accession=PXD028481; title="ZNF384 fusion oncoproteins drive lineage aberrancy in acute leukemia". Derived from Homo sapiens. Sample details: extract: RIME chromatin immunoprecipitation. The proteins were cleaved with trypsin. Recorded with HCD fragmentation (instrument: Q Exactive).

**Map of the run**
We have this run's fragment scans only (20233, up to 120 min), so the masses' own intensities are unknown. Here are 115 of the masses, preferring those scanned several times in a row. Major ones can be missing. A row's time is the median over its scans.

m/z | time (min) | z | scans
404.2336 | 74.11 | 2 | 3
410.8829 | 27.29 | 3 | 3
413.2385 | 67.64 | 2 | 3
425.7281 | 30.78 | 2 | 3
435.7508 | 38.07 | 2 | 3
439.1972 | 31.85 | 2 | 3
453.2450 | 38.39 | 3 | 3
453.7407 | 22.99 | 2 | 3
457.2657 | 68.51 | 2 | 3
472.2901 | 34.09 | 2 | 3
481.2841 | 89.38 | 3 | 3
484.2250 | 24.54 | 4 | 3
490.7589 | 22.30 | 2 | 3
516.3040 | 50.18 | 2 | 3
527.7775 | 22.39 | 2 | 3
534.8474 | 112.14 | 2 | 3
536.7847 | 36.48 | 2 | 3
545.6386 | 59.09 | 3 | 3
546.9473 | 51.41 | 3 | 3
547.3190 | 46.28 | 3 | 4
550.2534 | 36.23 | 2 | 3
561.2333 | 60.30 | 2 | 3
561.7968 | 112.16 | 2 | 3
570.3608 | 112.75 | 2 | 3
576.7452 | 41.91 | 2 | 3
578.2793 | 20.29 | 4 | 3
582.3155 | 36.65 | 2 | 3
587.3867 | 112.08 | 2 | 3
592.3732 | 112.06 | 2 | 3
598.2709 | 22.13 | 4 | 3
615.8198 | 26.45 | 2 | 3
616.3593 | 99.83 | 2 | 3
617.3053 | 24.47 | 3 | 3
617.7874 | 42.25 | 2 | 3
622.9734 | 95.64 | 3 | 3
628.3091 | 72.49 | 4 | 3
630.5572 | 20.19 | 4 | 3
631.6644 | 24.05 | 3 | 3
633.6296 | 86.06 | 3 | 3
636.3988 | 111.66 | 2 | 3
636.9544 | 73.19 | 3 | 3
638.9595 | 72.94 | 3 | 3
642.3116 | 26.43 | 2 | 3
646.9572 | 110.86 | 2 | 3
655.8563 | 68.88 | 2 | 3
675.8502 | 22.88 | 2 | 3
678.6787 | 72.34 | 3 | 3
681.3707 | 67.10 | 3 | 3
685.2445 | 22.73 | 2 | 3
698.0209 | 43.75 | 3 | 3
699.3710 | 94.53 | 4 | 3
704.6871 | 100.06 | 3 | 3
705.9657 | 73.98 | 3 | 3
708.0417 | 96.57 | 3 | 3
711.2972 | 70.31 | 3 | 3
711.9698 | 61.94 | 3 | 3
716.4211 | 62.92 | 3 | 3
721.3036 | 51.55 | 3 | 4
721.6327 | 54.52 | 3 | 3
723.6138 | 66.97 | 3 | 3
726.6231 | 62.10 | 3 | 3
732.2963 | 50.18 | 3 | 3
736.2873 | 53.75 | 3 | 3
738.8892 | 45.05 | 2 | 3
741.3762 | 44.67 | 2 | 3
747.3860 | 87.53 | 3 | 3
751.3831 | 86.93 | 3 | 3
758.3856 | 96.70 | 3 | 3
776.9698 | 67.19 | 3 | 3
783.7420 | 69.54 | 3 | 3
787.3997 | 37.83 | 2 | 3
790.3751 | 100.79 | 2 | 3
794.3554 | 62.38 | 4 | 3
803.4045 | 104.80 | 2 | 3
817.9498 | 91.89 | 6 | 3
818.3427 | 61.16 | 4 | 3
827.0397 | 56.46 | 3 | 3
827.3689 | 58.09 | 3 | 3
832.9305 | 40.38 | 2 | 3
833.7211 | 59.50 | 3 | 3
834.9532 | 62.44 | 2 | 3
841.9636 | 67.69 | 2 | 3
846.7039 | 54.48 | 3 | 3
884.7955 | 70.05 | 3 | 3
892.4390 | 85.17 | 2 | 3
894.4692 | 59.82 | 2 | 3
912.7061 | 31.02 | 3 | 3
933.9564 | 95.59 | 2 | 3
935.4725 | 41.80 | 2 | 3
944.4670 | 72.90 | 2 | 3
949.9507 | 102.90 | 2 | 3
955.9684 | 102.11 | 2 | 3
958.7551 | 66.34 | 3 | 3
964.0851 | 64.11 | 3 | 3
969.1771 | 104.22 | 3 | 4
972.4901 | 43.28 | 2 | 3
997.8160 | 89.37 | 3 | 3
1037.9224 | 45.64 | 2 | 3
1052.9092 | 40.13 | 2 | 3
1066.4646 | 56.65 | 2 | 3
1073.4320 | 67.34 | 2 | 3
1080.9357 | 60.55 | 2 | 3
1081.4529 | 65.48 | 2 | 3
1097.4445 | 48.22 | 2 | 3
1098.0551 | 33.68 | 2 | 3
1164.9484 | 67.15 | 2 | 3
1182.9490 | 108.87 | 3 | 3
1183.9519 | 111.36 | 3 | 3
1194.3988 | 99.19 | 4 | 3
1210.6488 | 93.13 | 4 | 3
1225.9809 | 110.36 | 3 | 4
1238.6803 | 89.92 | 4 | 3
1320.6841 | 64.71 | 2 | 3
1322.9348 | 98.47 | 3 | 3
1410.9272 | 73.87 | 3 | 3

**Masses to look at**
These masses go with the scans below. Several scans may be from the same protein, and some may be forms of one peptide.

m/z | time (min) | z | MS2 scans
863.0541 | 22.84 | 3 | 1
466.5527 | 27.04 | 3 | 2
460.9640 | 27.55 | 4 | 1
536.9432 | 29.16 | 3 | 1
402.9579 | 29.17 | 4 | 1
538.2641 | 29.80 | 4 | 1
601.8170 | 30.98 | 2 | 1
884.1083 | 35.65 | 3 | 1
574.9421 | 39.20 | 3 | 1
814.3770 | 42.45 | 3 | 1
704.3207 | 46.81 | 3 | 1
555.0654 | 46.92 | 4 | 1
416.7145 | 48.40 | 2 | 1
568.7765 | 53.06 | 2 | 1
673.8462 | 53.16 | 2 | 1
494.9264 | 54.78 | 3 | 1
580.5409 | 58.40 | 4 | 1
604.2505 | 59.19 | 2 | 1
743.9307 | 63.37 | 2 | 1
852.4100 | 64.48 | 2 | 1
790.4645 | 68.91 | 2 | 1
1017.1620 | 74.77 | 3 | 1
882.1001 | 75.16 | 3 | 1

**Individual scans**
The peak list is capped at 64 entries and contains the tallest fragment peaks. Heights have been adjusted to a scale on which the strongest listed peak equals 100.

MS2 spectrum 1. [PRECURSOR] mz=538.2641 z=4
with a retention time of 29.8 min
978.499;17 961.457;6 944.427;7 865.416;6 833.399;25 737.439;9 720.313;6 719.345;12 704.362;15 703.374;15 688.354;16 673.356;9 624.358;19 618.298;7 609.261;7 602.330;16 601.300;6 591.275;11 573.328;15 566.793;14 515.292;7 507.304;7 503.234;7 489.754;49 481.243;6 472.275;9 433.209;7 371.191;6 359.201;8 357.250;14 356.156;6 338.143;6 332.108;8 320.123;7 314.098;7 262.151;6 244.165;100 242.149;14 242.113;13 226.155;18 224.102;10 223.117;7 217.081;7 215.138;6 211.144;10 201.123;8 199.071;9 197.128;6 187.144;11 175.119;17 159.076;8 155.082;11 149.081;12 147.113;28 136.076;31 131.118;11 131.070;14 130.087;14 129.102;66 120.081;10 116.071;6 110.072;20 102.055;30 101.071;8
Annotation:
y1 147.113
y2 244.165
y3 357.250
y4 472.275
y5 573.328
y6 688.354
b4 507.304
b8 978.499
b8^2 489.754
b10^2 566.793
y1-H2O 129.102
y1-NH3 130.087
y2-H2O 226.155
b8-NH3^2 481.243
b11-H2O^2 601.300
int PGS-H2O 224.102
int PGS 242.113
int DTD-H2O 314.098
int DTD 332.108
int PGSN 356.156
imm(Q) 101.071
imm(E) 102.055
imm(H) 110.072
Sequence: IKQHLENDPGSNEDTDIPK (0.99)
Source protein: Thioredoxin-like protein 1 (TXNL1, O43396)

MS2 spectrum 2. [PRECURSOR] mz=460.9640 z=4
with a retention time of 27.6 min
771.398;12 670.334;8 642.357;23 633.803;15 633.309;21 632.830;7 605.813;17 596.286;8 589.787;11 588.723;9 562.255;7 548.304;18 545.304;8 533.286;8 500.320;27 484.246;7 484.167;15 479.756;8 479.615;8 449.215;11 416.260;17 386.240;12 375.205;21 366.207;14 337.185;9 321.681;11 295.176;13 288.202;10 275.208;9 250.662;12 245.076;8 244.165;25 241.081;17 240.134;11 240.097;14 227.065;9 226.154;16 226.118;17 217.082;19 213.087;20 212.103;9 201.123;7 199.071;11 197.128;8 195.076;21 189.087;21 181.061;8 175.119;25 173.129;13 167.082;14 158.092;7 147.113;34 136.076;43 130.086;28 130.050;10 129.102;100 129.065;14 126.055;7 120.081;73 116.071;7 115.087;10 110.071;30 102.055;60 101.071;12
Annotation:
y1 147.113
y2 275.208
y4 500.320
y4^2 250.662
y8^2 548.304
y9^2 605.813
y10^2 670.334
y1-H2O 129.102
y1-NH3 130.086
y3-NH3 386.240
b2-H2O 240.097
b2-NH3 241.081
b4-H2O 484.167
b9-H2O^2 588.723
a1 101.071
int YRE 449.215
int YREF 596.286
imm(E) 102.055
imm(F) 120.081
imm(Y) 136.076
Sequence: QEEDEDYREFPQKK (0.90)
Source protein: Zinc finger protein 512 (ZNF512, Q96ME7)

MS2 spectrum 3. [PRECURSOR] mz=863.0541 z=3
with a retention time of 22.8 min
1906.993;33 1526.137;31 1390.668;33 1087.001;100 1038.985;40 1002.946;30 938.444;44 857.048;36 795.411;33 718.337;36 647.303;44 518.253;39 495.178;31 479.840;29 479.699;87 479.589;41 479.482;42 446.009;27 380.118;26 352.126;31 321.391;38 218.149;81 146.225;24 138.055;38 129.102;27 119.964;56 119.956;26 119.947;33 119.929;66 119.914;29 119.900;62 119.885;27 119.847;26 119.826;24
Annotation:
y2 218.149
y6 518.253
y7 647.303
y8 718.337
y19^2 938.444
y20^2 1002.946
y22^2 1087.001
y1-H2O 129.102
b5-NH3 495.178
parent-H2O^3 857.048
Sequence: EGNNPAEN[Deamidated]GDAKTDQAQKAEGAGDAK (0.80); else other (0.20)
Source protein: Non-histone chromosomal protein HMG-17 (HMGN2, P05204), if the peptide is right

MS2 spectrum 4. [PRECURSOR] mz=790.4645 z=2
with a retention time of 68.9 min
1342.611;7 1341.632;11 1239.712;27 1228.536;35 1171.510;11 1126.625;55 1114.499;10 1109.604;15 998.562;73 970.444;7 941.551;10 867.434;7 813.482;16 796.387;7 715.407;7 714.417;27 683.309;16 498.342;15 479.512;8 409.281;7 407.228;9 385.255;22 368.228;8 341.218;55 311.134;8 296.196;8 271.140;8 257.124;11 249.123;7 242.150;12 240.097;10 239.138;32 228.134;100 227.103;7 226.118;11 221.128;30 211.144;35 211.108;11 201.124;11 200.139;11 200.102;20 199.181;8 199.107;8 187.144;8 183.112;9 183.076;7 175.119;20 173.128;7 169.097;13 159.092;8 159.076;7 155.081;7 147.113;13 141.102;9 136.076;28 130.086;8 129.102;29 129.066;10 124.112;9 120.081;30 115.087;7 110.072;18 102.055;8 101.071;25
Annotation:
y1 175.119
y3 385.255
y4 498.342
y6 714.417
y7 813.482
y9 998.562
y10 1126.625
y11 1239.712
b2 228.134
b3 341.218
y3-NH3 368.228
y10-NH3 1109.604
b2-NH3 211.108
a2 200.139
int LP 211.144
int LQ 242.150
imm(Q) 101.071
imm(E) 102.055
Sequence: LNLLQGQVSELPLR (0.99)
Source protein: MRN complex-interacting protein (MRNIP, Q6NTE8)

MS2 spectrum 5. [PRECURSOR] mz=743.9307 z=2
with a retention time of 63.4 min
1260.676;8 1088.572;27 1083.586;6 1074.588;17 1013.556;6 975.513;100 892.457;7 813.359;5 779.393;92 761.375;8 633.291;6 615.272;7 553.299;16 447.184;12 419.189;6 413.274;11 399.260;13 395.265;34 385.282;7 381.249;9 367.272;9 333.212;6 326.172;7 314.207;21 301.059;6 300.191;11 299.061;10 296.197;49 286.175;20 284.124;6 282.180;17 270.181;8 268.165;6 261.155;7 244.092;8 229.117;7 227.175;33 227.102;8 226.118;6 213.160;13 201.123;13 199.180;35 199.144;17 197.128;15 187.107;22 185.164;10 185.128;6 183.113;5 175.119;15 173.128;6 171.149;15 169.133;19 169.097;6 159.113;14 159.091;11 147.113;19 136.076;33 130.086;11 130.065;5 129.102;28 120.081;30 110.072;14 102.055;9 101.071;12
Annotation:
y1 147.113
y3 333.212
y5 553.299
y7 779.393
y9 975.513
y10 1074.588
y12 1260.676
b2 227.175
b3 314.207
b4 413.274
y1-H2O 129.102
y1-NH3 130.086
y7-H2O 761.375
b3-H2O 296.197
b4-H2O 395.265
a2 199.180
a4 385.282
int SV-CO 159.113
int SV-H2O 169.097
int VP-CO 169.133
int VV-CO 171.149
int LS-CO 173.128
int LS-H2O 183.113
int SV 187.107
int VP 197.128
int VV 199.144
int LS 201.123
int PE 227.102
int SVV-H2O 268.165
int LSV-H2O 282.180
int PEG 284.124
int SVV 286.175
int LSV 300.191
int VPE 326.172
int LSVV 399.260
int PEGY 447.184
int PEGYSV 633.291
imm(E) 102.055
imm(Y) 136.076
Sequence: LLSVVPVPEGYSVK (0.99)
Source protein: Adipose-secreted signaling protein (ADISSP, Q9GZN8)

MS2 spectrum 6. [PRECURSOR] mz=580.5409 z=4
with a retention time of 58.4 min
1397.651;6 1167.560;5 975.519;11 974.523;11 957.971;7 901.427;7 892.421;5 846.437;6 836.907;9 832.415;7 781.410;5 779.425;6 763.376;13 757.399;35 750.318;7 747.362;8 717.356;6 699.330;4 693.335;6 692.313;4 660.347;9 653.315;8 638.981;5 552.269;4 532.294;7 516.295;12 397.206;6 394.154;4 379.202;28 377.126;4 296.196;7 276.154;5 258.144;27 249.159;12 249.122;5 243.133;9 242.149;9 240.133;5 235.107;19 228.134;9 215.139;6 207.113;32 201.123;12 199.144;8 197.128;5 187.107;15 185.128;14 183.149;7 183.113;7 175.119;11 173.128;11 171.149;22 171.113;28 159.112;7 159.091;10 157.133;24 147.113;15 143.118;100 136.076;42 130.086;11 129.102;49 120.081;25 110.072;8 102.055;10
Annotation:
y1 147.113
y2 276.154
y4 552.269
y5 653.315
y6 781.410
y10 1167.560
y12 1397.651
y12^2 699.330
y13^2 763.376
y14^2 836.907
y15^2 901.427
y17^3 693.335
b2 171.113
b3 242.149
b17^2 957.971
b17^3 638.981
y1-H2O 129.102
y1-NH3 130.086
y2-H2O 258.144
y15-H2O^2 892.421
a2 143.118
int IA-CO 157.133
int IA 185.128
int AY-CO 207.113
int IE-CO 215.139
int AY 235.107
int IE 243.133
int TF 249.122
imm(E) 102.055
imm(F) 120.081
imm(Y) 136.076
Sequence: GIAYIEFKTEADAEKTFEEK (0.99)
Source protein: Nucleolin (NCL, P19338)

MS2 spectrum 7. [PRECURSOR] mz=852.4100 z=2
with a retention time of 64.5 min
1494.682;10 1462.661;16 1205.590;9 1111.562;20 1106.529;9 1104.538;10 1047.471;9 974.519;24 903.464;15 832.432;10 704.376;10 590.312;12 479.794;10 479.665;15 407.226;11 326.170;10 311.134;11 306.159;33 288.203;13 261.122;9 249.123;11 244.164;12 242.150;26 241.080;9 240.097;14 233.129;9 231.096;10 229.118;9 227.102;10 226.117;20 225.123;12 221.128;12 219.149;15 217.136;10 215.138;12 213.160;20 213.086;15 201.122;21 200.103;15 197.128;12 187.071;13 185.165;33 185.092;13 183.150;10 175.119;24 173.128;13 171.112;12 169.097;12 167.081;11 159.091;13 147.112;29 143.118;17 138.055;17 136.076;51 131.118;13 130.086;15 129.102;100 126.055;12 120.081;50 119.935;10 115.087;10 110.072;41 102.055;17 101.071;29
Annotation:
y1 175.119
y2 306.159
y6 704.376
y7 832.432
y8 903.464
y9 974.519
b2 242.150
b2-NH3 225.123
imm(Q) 101.071
imm(E) 102.055
Sequence: LQEETEAAQVLADMR (0.90)
Source protein: Testis-specific Y-encoded-like protein 2 (TSPYL2, Q9H2G4)

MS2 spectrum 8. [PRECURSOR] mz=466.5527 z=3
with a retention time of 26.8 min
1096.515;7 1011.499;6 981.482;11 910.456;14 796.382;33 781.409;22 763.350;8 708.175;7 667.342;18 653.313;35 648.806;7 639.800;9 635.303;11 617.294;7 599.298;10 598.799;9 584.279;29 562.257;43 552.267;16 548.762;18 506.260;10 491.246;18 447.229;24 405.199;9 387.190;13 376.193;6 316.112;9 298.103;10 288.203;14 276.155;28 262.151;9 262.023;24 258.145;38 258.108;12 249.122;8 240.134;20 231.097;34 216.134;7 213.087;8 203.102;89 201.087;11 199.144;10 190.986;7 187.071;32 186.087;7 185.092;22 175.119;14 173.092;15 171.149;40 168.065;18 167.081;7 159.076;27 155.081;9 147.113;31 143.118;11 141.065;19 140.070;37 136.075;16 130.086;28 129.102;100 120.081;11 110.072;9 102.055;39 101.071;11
Against scan 6, this peptide measures about 921.50 Da lighter. Recurring here: scan 6's y1, y2, y4, y5 and y6.
Annotation:
y1 147.113
y2 276.155
y3 405.199
y3^2 203.102
y4 552.267
y5 653.313
y6 781.409
y7 910.456
y8 981.482
y8^2 491.246
y9 1096.515
y9^2 548.762
y10^2 584.279
y11^2 648.806
b2 231.097
y1-H2O 129.102
y1-NH3 130.086
y2-H2O 258.145
y3-H2O 387.190
y5-H2O 635.303
y11-H2O^2 639.800
b2-H2O 213.087
int ADA 258.108
int EAD-H2O 298.103
int EAD 316.112
int EKTF 506.260
imm(E) 102.055
imm(F) 120.081
Sequence: TEADAEKTFEEK (0.99)
Source protein: Nucleolin (NCL, P19338)

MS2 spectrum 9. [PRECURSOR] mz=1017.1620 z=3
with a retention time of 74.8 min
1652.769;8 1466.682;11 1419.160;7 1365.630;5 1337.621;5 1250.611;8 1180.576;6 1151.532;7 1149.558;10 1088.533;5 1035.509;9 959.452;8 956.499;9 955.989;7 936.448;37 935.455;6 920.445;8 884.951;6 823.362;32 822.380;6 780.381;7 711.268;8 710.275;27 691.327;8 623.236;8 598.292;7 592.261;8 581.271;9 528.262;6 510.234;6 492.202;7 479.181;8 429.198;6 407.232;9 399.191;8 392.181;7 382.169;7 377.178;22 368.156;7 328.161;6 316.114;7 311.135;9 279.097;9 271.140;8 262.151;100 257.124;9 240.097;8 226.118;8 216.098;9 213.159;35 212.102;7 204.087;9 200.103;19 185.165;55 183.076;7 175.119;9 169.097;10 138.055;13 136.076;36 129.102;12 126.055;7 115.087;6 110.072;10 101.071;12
Annotation:
y1 175.119
y2 262.151
y3 377.178
y4 492.202
y5 623.236
y6 710.275
y7 823.362
y8 936.448
y9 1035.509
y10 1149.558
y11 1250.611
y12 1365.630
y13 1466.682
y15 1652.769
y17^2 959.452
y24^2 1337.621
y25^2 1419.160
b2 213.159
b6 691.327
a2 185.165
int SQ 216.098
int YD 279.097
int DAE 316.114
int LYD 392.181
int DAEI 429.198
imm(Q) 101.071
imm(H) 110.072
imm(Y) 136.076
Sequence: VLYDAEISQIHQSVTDTNVILSMDN[Deamidated]SR (0.99)
Source protein: Keratin, type II cytoskeletal 2 epidermal (KRT2, P35908) (or a close relative), a common contaminant

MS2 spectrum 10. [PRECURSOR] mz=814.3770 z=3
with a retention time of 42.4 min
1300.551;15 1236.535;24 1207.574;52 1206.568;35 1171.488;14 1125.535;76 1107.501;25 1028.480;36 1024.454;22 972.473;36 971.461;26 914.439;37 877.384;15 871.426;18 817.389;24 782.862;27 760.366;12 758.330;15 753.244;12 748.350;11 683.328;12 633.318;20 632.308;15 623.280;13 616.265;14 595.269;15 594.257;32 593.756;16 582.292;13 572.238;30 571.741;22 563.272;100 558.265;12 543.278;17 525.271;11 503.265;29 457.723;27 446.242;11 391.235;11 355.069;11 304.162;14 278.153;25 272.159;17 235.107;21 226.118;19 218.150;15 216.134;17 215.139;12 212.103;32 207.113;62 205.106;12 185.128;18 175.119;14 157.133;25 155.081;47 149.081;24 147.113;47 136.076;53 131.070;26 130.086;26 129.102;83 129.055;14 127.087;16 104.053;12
Annotation:
y1 147.113
y2 218.150
y4 446.242
y5 503.265
y6 632.308
y8 760.366
y9 817.389
y10 914.439
y10^2 457.723
y11 971.461
y12 1028.480
y13 1125.535
y13^2 563.272
b2 185.128
y1-H2O 129.102
y1-NH3 130.086
a2 157.133
int PGG 212.103
int PGA 226.118
int LAS 272.159
imm(M) 104.053
Sequence: ALASGTEASSTDPGAPGGPGGAEGPMAK (0.90)
Source protein: Ubiquitin-conjugating enzyme E2 S (UBE2S, Q16763)

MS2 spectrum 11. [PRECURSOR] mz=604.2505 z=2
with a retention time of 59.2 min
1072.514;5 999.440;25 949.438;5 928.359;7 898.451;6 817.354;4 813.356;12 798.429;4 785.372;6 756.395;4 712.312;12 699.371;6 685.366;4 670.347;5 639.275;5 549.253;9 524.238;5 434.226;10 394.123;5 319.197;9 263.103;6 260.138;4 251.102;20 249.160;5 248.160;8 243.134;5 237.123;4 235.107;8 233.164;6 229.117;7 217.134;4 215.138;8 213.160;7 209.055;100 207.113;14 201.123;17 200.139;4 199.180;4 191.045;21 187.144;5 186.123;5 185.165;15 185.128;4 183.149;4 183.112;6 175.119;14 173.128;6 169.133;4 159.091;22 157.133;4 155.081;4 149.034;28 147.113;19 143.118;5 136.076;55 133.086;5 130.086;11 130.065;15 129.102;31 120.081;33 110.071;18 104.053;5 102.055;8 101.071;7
Annotation: no assignments
Sequence: no confident match

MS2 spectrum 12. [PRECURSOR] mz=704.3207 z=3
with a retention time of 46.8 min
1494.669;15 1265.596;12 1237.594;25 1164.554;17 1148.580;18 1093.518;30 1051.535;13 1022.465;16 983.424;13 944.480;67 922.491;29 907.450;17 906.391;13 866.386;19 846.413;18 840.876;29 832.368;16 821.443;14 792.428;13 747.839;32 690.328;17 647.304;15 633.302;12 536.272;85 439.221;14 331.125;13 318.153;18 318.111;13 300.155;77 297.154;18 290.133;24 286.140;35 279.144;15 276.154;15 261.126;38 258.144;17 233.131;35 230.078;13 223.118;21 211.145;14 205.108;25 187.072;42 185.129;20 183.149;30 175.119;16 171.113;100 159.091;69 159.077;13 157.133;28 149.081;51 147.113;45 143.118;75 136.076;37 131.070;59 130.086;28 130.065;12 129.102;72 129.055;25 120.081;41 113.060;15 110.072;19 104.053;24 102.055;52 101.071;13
Annotation:
y1 147.113
y2 276.154
y3 439.221
y4 536.272
y6 792.428
y7 907.450
y8 1022.465
y9 1093.518
y10 1164.554
y11 1265.596
y11^2 633.302
y12^2 690.328
y13 1494.669
y13^2 747.839
y14^2 840.876
y15^2 906.391
b2 171.113
b3 300.155
y1-H2O 129.102
y1-NH3 130.086
y2-H2O 258.144
y5-NH3 647.304
y14-NH3^2 832.368
a2 143.118
int GE-CO 159.077
int GE 187.072
int N[Deamidated]N 230.078
int GEM 318.111
int N[Deamidated]NT 331.125
imm(Q) 101.071
imm(E) 102.055
imm(M) 104.053
imm(Y) 136.076
imm(W) 159.091
Sequence: LGEMWN[Deamidated]NTAADDKQPYEK (0.85); else LGEMWNN[Deamidated]TAADDKQPYEK (0.15)
Same sequence; the site is what is uncertain.
Source protein: High mobility group protein B1 (HMGB1, P09429)

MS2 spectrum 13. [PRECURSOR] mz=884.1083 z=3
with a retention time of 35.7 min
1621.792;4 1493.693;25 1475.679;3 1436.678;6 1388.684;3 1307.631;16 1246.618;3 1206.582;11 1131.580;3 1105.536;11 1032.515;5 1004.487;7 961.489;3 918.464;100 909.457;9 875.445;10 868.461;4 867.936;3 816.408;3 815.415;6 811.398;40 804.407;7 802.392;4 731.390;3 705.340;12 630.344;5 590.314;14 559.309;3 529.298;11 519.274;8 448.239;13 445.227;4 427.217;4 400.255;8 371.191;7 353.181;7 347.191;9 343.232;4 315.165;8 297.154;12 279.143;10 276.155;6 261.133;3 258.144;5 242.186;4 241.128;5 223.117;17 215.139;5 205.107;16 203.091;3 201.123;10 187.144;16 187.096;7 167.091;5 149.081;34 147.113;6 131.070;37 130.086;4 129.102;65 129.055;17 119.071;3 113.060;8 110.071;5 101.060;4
Annotation: no assignments
Sequence: none found

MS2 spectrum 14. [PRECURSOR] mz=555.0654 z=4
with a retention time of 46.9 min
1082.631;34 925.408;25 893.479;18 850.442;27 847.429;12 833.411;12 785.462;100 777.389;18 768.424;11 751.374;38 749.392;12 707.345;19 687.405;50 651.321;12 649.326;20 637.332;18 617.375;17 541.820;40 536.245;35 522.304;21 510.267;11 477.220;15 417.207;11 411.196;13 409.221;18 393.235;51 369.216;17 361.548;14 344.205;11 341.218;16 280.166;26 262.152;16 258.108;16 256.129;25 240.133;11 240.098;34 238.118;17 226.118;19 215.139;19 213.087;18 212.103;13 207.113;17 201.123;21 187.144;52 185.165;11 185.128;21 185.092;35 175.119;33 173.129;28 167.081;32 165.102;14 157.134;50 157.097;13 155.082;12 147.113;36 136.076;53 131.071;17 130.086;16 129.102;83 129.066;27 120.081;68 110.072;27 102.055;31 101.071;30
Annotation:
y1 175.119
y6 617.375
y8 785.462
y8^2 393.235
y11 1082.631
y11^2 541.820
y11^3 361.548
b2-H2O 240.133
b7-H2O 749.392
b8-NH3 847.429
a1 102.055
int PAG 226.118
int PSA-H2O 238.118
int PSA 256.129
int PSAL 369.216
int PQAN 411.196
int PQANV 510.267
imm(Q) 101.071
Sequence: EKPQANVPSALPSLPAGSGLKR (0.60); else other (0.40)
Source protein: Craniofacial development protein 1 (CFDP1, Q9UEE9), if the peptide is right

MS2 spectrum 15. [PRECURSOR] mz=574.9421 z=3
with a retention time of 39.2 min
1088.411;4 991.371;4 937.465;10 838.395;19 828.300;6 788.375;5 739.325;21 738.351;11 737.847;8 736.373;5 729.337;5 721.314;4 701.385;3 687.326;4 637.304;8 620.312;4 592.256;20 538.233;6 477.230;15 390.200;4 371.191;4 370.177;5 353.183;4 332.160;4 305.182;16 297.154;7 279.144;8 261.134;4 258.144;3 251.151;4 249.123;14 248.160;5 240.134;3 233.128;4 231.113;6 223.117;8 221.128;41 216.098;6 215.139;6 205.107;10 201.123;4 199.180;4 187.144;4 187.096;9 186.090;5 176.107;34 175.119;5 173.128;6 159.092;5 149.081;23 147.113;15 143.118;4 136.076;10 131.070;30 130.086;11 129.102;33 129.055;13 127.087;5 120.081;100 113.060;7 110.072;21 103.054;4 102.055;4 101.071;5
Annotation:
y1 147.113
y2 248.160
y3 305.182
y5 477.230
y6 592.256
y7 739.325
y8 838.395
y9 937.465
y13^2 687.326
y14^2 737.847
y15^2 788.375
b2 249.123
y1-H2O 129.102
y1-NH3 130.086
y7-H2O 721.314
b2-H2O 231.113
b3-H2O 332.160
a2 221.128
int TN 216.098
imm(H) 110.072
imm(F) 120.081
y14^2 M+1 738.351
Sequence: FTTNANHVVFN[Deamidated]GDGTK (0.99)
Source protein: WD repeat and HMG-box DNA-binding protein 1 (WDHD1, O75717)

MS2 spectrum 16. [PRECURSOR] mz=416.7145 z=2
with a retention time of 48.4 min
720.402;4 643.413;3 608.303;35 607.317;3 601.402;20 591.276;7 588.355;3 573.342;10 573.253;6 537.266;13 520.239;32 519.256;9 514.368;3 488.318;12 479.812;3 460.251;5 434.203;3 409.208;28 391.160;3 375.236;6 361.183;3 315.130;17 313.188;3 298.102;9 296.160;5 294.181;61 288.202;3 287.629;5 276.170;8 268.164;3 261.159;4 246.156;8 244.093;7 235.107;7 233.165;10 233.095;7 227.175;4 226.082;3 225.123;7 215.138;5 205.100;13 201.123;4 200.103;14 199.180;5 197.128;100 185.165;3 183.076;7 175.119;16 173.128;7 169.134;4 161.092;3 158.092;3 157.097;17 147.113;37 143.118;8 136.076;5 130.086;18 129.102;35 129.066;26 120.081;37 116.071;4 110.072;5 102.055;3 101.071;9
Annotation:
y1 175.119
y4 520.239
b2 200.103
b3 313.188
y1-NH3 158.092
b2-NH3 183.076
b3-NH3 296.160
a1 101.071
imm(E) 102.055
Sequence: QALEESR (0.35); else QAIEESR (0.35); else AQLENEK at M+1 (0.05); else other (0.25)
Source protein: Ciliary rootlet coiled-coil protein 2 (CROCC2, H7BZ55) (or a close relative), if the peptide is right

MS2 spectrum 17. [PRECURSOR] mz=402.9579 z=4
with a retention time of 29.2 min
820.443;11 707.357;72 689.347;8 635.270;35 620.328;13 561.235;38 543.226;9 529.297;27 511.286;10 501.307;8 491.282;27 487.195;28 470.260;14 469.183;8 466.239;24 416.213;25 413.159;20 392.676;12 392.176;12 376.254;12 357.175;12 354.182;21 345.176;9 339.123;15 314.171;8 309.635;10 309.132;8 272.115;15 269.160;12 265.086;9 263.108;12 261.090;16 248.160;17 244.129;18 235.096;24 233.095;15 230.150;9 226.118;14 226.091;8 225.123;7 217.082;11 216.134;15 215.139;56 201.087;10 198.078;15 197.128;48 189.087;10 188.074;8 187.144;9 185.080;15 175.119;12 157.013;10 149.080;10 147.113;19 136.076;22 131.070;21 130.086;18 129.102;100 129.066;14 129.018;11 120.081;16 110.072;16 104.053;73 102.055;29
Annotation:
y1 147.113
y2 248.160
y3 376.254
y4 491.282
y5 620.328
y6 707.357
y6^2 354.182
y7 820.443
b2 216.134
b4 416.213
b5 529.297
y1-H2O 129.102
y1-NH3 130.086
y2-H2O 230.150
y6-H2O 689.347
y6-H2O^2 345.176
y8-H2O^2 466.239
b3-H2O 269.160
b5-H2O 511.286
int AEL 314.171
imm(E) 102.055
imm(M) 104.053
Sequence: SKAELMEISEDKTK (0.99)
Source protein: Lupus La protein (SSB, P05455)

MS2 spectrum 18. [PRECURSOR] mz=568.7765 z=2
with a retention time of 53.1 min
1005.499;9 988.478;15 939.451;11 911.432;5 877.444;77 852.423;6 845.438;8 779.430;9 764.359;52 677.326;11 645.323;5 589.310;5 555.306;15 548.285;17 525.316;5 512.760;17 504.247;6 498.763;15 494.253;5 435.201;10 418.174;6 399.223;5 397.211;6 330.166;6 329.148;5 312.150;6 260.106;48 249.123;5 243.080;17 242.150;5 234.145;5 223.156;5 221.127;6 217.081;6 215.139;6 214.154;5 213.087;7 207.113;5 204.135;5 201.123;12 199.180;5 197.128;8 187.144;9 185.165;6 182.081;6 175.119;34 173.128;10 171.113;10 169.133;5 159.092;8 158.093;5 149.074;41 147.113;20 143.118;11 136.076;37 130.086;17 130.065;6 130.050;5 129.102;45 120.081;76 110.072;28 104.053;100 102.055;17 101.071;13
Annotation:
y1 175.119
y3 435.201
y4 548.285
y5 677.326
y6 764.359
y7 877.444
y8 1005.499
b2 260.106
y1-NH3 158.093
y3-NH3 418.174
y5-H2O^2 330.166
y8-NH3 988.478
y8-H2O^2 494.253
b2-NH3 243.080
int LS-CO 173.128
int LS 201.123
int QL-CO 214.154
int SE 217.081
int QL 242.150
imm(Q) 101.071
imm(E) 102.055
imm(M) 104.053
Sequence: MQLSEIMER (0.99)
Source protein: Nucleolar protein 14 (NOP14, P78316)

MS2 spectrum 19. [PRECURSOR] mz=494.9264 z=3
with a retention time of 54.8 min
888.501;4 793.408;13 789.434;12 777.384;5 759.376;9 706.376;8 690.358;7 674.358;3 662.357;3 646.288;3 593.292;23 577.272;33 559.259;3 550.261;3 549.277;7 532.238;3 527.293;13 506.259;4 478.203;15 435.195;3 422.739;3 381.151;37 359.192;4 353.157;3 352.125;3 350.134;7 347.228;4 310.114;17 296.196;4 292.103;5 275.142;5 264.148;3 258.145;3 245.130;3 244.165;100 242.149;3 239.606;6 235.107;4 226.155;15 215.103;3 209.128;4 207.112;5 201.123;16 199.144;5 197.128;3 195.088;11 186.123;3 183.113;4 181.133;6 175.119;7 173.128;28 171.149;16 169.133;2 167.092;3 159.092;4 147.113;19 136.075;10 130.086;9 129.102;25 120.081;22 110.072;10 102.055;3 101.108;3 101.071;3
Annotation:
y1 147.113
y2 244.165
y3 359.192
y4 506.259
y5 593.292
y6 706.376
y7 793.408
b2 195.088
b3 310.114
b4 381.151
b5 478.203
b5^2 239.606
b6 577.272
b7 690.358
b8 777.384
y1-H2O 129.102
y1-NH3 130.086
y2-H2O 226.155
b3-H2O 292.103
b6-H2O 559.259
b8-H2O 759.376
a2 167.092
a4 353.157
a6 549.277
a7 662.357
int PV-CO 169.133
int LS-CO 173.128
int LS-H2O 183.113
int PV 197.128
int LS 201.123
int SF-CO 207.112
int SF 235.107
int SFD 350.134
imm(K) 101.108
imm(H) 110.072
imm(F) 120.081
Sequence: GHDAPVLSLSFDPK (0.99)
Source protein: WD repeat and HMG-box DNA-binding protein 1 (WDHD1, O75717)

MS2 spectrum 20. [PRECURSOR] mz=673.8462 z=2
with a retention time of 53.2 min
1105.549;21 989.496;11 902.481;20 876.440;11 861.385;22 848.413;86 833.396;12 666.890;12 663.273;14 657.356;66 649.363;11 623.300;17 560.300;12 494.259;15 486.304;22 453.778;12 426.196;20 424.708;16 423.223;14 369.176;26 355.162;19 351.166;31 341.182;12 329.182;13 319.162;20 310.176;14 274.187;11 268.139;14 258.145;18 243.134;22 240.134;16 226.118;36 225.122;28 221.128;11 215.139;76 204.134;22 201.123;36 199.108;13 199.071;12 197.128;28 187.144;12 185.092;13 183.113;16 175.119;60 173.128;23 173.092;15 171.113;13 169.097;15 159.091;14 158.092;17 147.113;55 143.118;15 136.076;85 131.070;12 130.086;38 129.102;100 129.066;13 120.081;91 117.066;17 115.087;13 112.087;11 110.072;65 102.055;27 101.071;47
Annotation:
y1 175.119
y4 486.304
y5 649.363
b2 268.139
b7 861.385
y1-NH3 158.092
imm(Q) 101.071
imm(E) 102.055
imm(R-NH3) 112.087
imm(F) 120.081
imm(Y) 136.076
Sequence: [Gln->pyro-Glu]-QREGPFYPTLR (0.90)
Source protein: Malignant T-cell-amplified sequence 1 (MCTS1, Q9ULC4)

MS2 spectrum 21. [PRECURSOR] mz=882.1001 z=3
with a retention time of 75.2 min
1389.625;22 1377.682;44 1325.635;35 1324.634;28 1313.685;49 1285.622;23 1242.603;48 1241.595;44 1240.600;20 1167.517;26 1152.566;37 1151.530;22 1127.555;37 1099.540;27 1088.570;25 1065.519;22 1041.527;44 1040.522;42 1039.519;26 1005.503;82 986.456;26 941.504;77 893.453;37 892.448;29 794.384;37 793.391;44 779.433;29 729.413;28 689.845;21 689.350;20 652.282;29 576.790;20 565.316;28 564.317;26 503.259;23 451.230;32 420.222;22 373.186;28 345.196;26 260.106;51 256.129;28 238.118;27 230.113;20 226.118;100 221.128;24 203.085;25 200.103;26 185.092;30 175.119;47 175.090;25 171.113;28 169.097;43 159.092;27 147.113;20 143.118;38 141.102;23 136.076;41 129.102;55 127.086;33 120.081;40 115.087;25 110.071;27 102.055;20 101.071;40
Annotation:
y1 175.119
y4 420.222
y9 1005.503
y9^2 503.259
y10 1152.566
y10^2 576.790
y12 1377.682
y12^2 689.350
b6 652.282
b10 1065.519
y9-CH4SO 941.504
y10-CH4SO 1088.570
y12-CH4SO 1313.685
y23-NH3^2 1285.622
int PQF 373.186
imm(Q) 101.071
imm(H) 110.071
imm(F) 120.081
imm(W) 159.092
y12^2 M+1 689.845
Sequence: GHN[Deamidated]GWVTQIATTPQFPDM[Oxidation]ILSASR (0.80); else other (0.20)
Source protein: Small ribosomal subunit protein RACK1 (RACK1, P63244), if the peptide is right

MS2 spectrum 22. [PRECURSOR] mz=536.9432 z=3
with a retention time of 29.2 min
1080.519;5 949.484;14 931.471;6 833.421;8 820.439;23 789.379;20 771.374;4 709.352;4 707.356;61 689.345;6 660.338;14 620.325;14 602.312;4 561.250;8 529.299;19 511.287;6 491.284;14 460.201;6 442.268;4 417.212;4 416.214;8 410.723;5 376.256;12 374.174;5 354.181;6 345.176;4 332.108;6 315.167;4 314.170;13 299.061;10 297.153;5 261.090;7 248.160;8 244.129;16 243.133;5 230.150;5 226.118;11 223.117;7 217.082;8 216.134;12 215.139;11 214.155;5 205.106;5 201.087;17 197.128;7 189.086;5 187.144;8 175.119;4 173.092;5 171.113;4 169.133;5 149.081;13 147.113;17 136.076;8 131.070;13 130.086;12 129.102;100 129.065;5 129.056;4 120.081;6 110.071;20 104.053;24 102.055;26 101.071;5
The same neutral mass as scan 17, in a different charge state and at about the same time. Recurring here: scan 17's y1, y2, y3, y4, y5, y6, y6^2 and y7.
Annotation:
y1 147.113
y2 248.160
y3 376.256
y4 491.284
y5 620.325
y6 707.356
y6^2 354.181
y7 820.439
y7^2 410.723
y8 949.484
y9 1080.519
b2 216.134
b4 416.214
b5 529.299
b6 660.338
b7 789.379
y1-H2O 129.102
y1-NH3 130.086
y2-H2O 230.150
y5-H2O 602.312
y6-H2O 689.345
y6-H2O^2 345.176
y8-H2O 931.471
b5-H2O 511.287
b7-H2O 771.374
int AE-CO 173.092
int SE-CO 189.086
int AE 201.087
int EL-CO 215.139
int SE 217.082
int EL 243.133
int DK 244.129
int ME 261.090
int AEL 314.170
int SED 332.108
int ELM 374.174
int KAEL 442.268
int SEDK 460.201
imm(E) 102.055
imm(M) 104.053
Sequence: SKAELMEISEDKTK (0.99)
Source protein: Lupus La protein (SSB, P05455)

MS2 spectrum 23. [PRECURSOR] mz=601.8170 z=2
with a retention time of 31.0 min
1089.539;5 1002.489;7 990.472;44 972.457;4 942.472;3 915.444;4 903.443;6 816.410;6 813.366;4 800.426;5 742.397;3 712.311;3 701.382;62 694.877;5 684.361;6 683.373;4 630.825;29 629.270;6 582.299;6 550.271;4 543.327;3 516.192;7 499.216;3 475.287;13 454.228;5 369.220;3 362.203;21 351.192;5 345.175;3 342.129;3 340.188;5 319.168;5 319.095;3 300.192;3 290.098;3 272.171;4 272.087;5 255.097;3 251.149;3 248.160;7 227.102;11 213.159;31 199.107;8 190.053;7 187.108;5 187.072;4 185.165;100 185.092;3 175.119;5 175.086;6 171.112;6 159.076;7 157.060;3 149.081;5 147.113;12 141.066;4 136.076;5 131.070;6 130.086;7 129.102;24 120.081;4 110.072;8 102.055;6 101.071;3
Annotation:
y1 147.113
y2 248.160
y3 362.203
y4 475.287
y6 701.382
y6^2 351.192
y7 816.410
y8 903.443
y9 990.472
y10 1089.539
b2 213.159
b3 300.192
y1-H2O 129.102
y1-NH3 130.086
y3-NH3 345.175
y6-H2O 683.373
y6-NH3 684.361
y9-H2O 972.457
a2 185.165
int VS 187.108
int PE-CO 199.107
int PE 227.102
int SSD-H2O 272.087
int SSD 290.098
int PEI 340.188
int DPE 342.129
int PEIN 454.228
imm(E) 102.055
Sequence: LVSSDPEINTK (0.99)
Source protein: Nuclear migration protein nudC (NUDC, Q9Y266)

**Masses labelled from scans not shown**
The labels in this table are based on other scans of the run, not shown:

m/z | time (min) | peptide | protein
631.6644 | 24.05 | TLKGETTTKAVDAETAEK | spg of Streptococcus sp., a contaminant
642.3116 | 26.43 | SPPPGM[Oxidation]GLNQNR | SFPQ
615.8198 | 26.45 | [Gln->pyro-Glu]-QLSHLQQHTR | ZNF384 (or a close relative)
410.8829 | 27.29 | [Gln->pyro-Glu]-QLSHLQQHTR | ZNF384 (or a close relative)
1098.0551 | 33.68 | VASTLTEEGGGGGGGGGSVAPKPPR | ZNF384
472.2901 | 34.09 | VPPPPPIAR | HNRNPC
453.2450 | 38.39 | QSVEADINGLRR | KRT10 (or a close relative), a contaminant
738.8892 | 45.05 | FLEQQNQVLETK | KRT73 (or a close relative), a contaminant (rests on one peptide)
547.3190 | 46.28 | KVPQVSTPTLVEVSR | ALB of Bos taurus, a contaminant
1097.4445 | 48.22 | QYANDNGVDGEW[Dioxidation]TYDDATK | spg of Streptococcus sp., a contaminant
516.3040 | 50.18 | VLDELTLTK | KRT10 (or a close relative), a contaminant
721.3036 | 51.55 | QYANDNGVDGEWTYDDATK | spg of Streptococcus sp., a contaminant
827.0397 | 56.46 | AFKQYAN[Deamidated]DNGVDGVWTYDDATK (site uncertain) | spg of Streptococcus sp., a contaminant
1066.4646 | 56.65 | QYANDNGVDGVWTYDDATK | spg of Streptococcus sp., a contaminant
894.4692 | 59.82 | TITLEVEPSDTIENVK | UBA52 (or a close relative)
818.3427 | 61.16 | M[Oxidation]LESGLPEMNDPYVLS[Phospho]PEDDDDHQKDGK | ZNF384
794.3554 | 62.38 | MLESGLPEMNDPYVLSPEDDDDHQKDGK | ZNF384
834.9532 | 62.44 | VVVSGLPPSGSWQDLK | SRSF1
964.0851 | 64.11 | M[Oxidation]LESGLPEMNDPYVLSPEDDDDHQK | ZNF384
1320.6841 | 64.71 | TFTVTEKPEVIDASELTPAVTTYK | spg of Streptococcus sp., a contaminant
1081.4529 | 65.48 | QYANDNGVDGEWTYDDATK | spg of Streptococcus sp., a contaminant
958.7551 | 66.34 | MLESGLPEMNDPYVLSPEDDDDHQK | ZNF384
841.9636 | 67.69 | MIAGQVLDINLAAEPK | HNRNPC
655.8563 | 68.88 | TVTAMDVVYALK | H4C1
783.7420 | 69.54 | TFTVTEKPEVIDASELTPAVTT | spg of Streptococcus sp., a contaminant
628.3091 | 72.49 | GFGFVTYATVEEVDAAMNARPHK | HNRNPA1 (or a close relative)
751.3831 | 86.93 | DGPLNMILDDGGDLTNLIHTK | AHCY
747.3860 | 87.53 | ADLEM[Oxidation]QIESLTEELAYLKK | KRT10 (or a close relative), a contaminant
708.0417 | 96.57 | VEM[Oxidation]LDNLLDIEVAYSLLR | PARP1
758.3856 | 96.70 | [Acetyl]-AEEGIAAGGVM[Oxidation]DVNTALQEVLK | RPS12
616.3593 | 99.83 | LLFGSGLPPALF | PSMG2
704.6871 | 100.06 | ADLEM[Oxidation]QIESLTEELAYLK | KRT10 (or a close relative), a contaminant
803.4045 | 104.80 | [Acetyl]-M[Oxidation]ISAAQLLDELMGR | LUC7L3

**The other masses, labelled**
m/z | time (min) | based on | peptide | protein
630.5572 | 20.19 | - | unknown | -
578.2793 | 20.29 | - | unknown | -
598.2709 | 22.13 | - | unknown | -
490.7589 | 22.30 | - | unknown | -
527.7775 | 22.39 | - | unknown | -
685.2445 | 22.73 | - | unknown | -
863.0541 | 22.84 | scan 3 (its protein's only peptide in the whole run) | EGNNPAEN[Deamidated]GDAKTDQAQKAEGAGDAK (uncertain) | HMGN2, if the peptide is right (rests on one peptide)
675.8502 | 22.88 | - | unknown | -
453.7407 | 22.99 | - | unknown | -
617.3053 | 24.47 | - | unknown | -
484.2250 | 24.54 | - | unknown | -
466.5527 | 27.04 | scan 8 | TEADAEKTFEEK | NCL
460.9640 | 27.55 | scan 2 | QEEDEDYREFPQKK | ZNF512
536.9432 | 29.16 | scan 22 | SKAELMEISEDKTK | SSB
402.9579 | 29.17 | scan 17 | SKAELMEISEDKTK | SSB
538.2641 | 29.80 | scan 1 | IKQHLENDPGSNEDTDIPK | TXNL1
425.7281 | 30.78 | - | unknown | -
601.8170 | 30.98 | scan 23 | LVSSDPEINTK | NUDC
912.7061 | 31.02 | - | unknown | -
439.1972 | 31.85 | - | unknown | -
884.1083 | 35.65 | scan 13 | unknown | -
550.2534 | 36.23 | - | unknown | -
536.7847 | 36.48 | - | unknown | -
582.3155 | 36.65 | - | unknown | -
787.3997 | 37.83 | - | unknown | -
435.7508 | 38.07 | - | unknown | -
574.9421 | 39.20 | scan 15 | FTTNANHVVFN[Deamidated]GDGTK | WDHD1
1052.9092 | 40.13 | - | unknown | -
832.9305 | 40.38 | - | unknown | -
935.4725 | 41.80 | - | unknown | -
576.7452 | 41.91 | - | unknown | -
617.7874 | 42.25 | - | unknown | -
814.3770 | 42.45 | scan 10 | ALASGTEASSTDPGAPGGPGGAEGPMAK | UBE2S
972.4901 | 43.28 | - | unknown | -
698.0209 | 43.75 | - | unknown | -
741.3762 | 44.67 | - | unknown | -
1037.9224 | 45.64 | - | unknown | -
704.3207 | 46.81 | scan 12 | LGEMWN[Deamidated]NTAADDKQPYEK (site uncertain) | HMGB1
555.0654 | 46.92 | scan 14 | EKPQANVPSALPSLPAGSGLKR (uncertain) | CFDP1, if the peptide is right
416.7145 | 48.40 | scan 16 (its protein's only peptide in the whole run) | QALEESR (only a guess) | CROCC2 (or a close relative), if the peptide is right (rests on one peptide)
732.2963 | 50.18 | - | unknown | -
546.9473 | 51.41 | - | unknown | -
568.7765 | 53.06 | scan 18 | MQLSEIMER | NOP14
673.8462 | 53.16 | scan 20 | [Gln->pyro-Glu]-QREGPFYPTLR | MCTS1
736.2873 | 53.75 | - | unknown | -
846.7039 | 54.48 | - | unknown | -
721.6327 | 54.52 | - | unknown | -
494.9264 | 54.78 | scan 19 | GHDAPVLSLSFDPK | WDHD1
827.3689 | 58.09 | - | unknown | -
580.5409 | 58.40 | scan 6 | GIAYIEFKTEADAEKTFEEK | NCL
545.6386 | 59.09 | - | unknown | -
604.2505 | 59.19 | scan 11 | unknown | -
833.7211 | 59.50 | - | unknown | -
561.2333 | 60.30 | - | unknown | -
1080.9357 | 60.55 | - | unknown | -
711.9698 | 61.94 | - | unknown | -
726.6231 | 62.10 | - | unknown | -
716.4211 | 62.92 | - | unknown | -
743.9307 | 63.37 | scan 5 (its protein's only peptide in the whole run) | LLSVVPVPEGYSVK | ADISSP (rests on one peptide)
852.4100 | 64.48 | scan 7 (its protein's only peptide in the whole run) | LQEETEAAQVLADMR | TSPYL2 (rests on one peptide)
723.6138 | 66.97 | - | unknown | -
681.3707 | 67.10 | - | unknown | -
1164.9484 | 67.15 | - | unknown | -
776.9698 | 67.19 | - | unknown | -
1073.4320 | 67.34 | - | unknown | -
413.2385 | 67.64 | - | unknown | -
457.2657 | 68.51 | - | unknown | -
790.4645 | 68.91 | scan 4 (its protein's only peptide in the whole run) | LNLLQGQVSELPLR | MRNIP (rests on one peptide)
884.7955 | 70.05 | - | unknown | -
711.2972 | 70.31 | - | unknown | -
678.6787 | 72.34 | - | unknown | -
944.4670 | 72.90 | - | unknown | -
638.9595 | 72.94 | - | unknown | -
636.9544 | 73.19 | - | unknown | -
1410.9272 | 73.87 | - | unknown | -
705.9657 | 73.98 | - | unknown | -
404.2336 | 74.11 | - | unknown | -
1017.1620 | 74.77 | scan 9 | VLYDAEISQIHQSVTDTNVILSMDN[Deamidated]SR | KRT2 (or a close relative), a contaminant
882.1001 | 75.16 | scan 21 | GHN[Deamidated]GWVTQIATTPQFPDM[Oxidation]ILSASR (uncertain) | RACK1, if the peptide is right
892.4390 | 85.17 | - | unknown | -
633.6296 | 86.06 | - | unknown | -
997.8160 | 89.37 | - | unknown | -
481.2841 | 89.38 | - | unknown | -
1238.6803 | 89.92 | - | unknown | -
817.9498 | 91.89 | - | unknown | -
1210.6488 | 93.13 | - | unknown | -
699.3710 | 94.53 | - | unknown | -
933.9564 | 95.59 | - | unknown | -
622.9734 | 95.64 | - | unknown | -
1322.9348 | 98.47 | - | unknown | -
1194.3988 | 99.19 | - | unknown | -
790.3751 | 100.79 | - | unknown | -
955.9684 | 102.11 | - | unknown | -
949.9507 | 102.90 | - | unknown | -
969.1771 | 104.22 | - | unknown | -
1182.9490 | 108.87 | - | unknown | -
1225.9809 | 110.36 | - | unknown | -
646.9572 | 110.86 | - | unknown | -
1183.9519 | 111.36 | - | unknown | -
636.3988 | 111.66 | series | probably a PEG-type polymer or detergent, one of a series 44.026 Da apart in neutral mass | -
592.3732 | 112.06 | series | probably a PEG-type polymer or detergent, one of a series 44.026 Da apart in neutral mass | -
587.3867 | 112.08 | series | probably a PEG-type polymer or detergent, one of a series 44.026 Da apart in neutral mass | -
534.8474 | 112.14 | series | probably a PEG-type polymer or detergent, one of a series 44.026 Da apart in neutral mass | -
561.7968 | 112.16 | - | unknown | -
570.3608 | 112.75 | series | probably a PEG-type polymer or detergent, one of a series 44.026 Da apart in neutral mass | -

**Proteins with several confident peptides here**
- Scans 6 and 8: 2 peptides of Nucleolin (NCL, P19338). These scans cover residues 430-449 of its 710 residues.
- Scans 15 and 19: 2 peptides of WD repeat and HMG-box DNA-binding protein 1 (WDHD1, O75717). These scans cover residues 93-108 and 134-147 of its 1129 residues.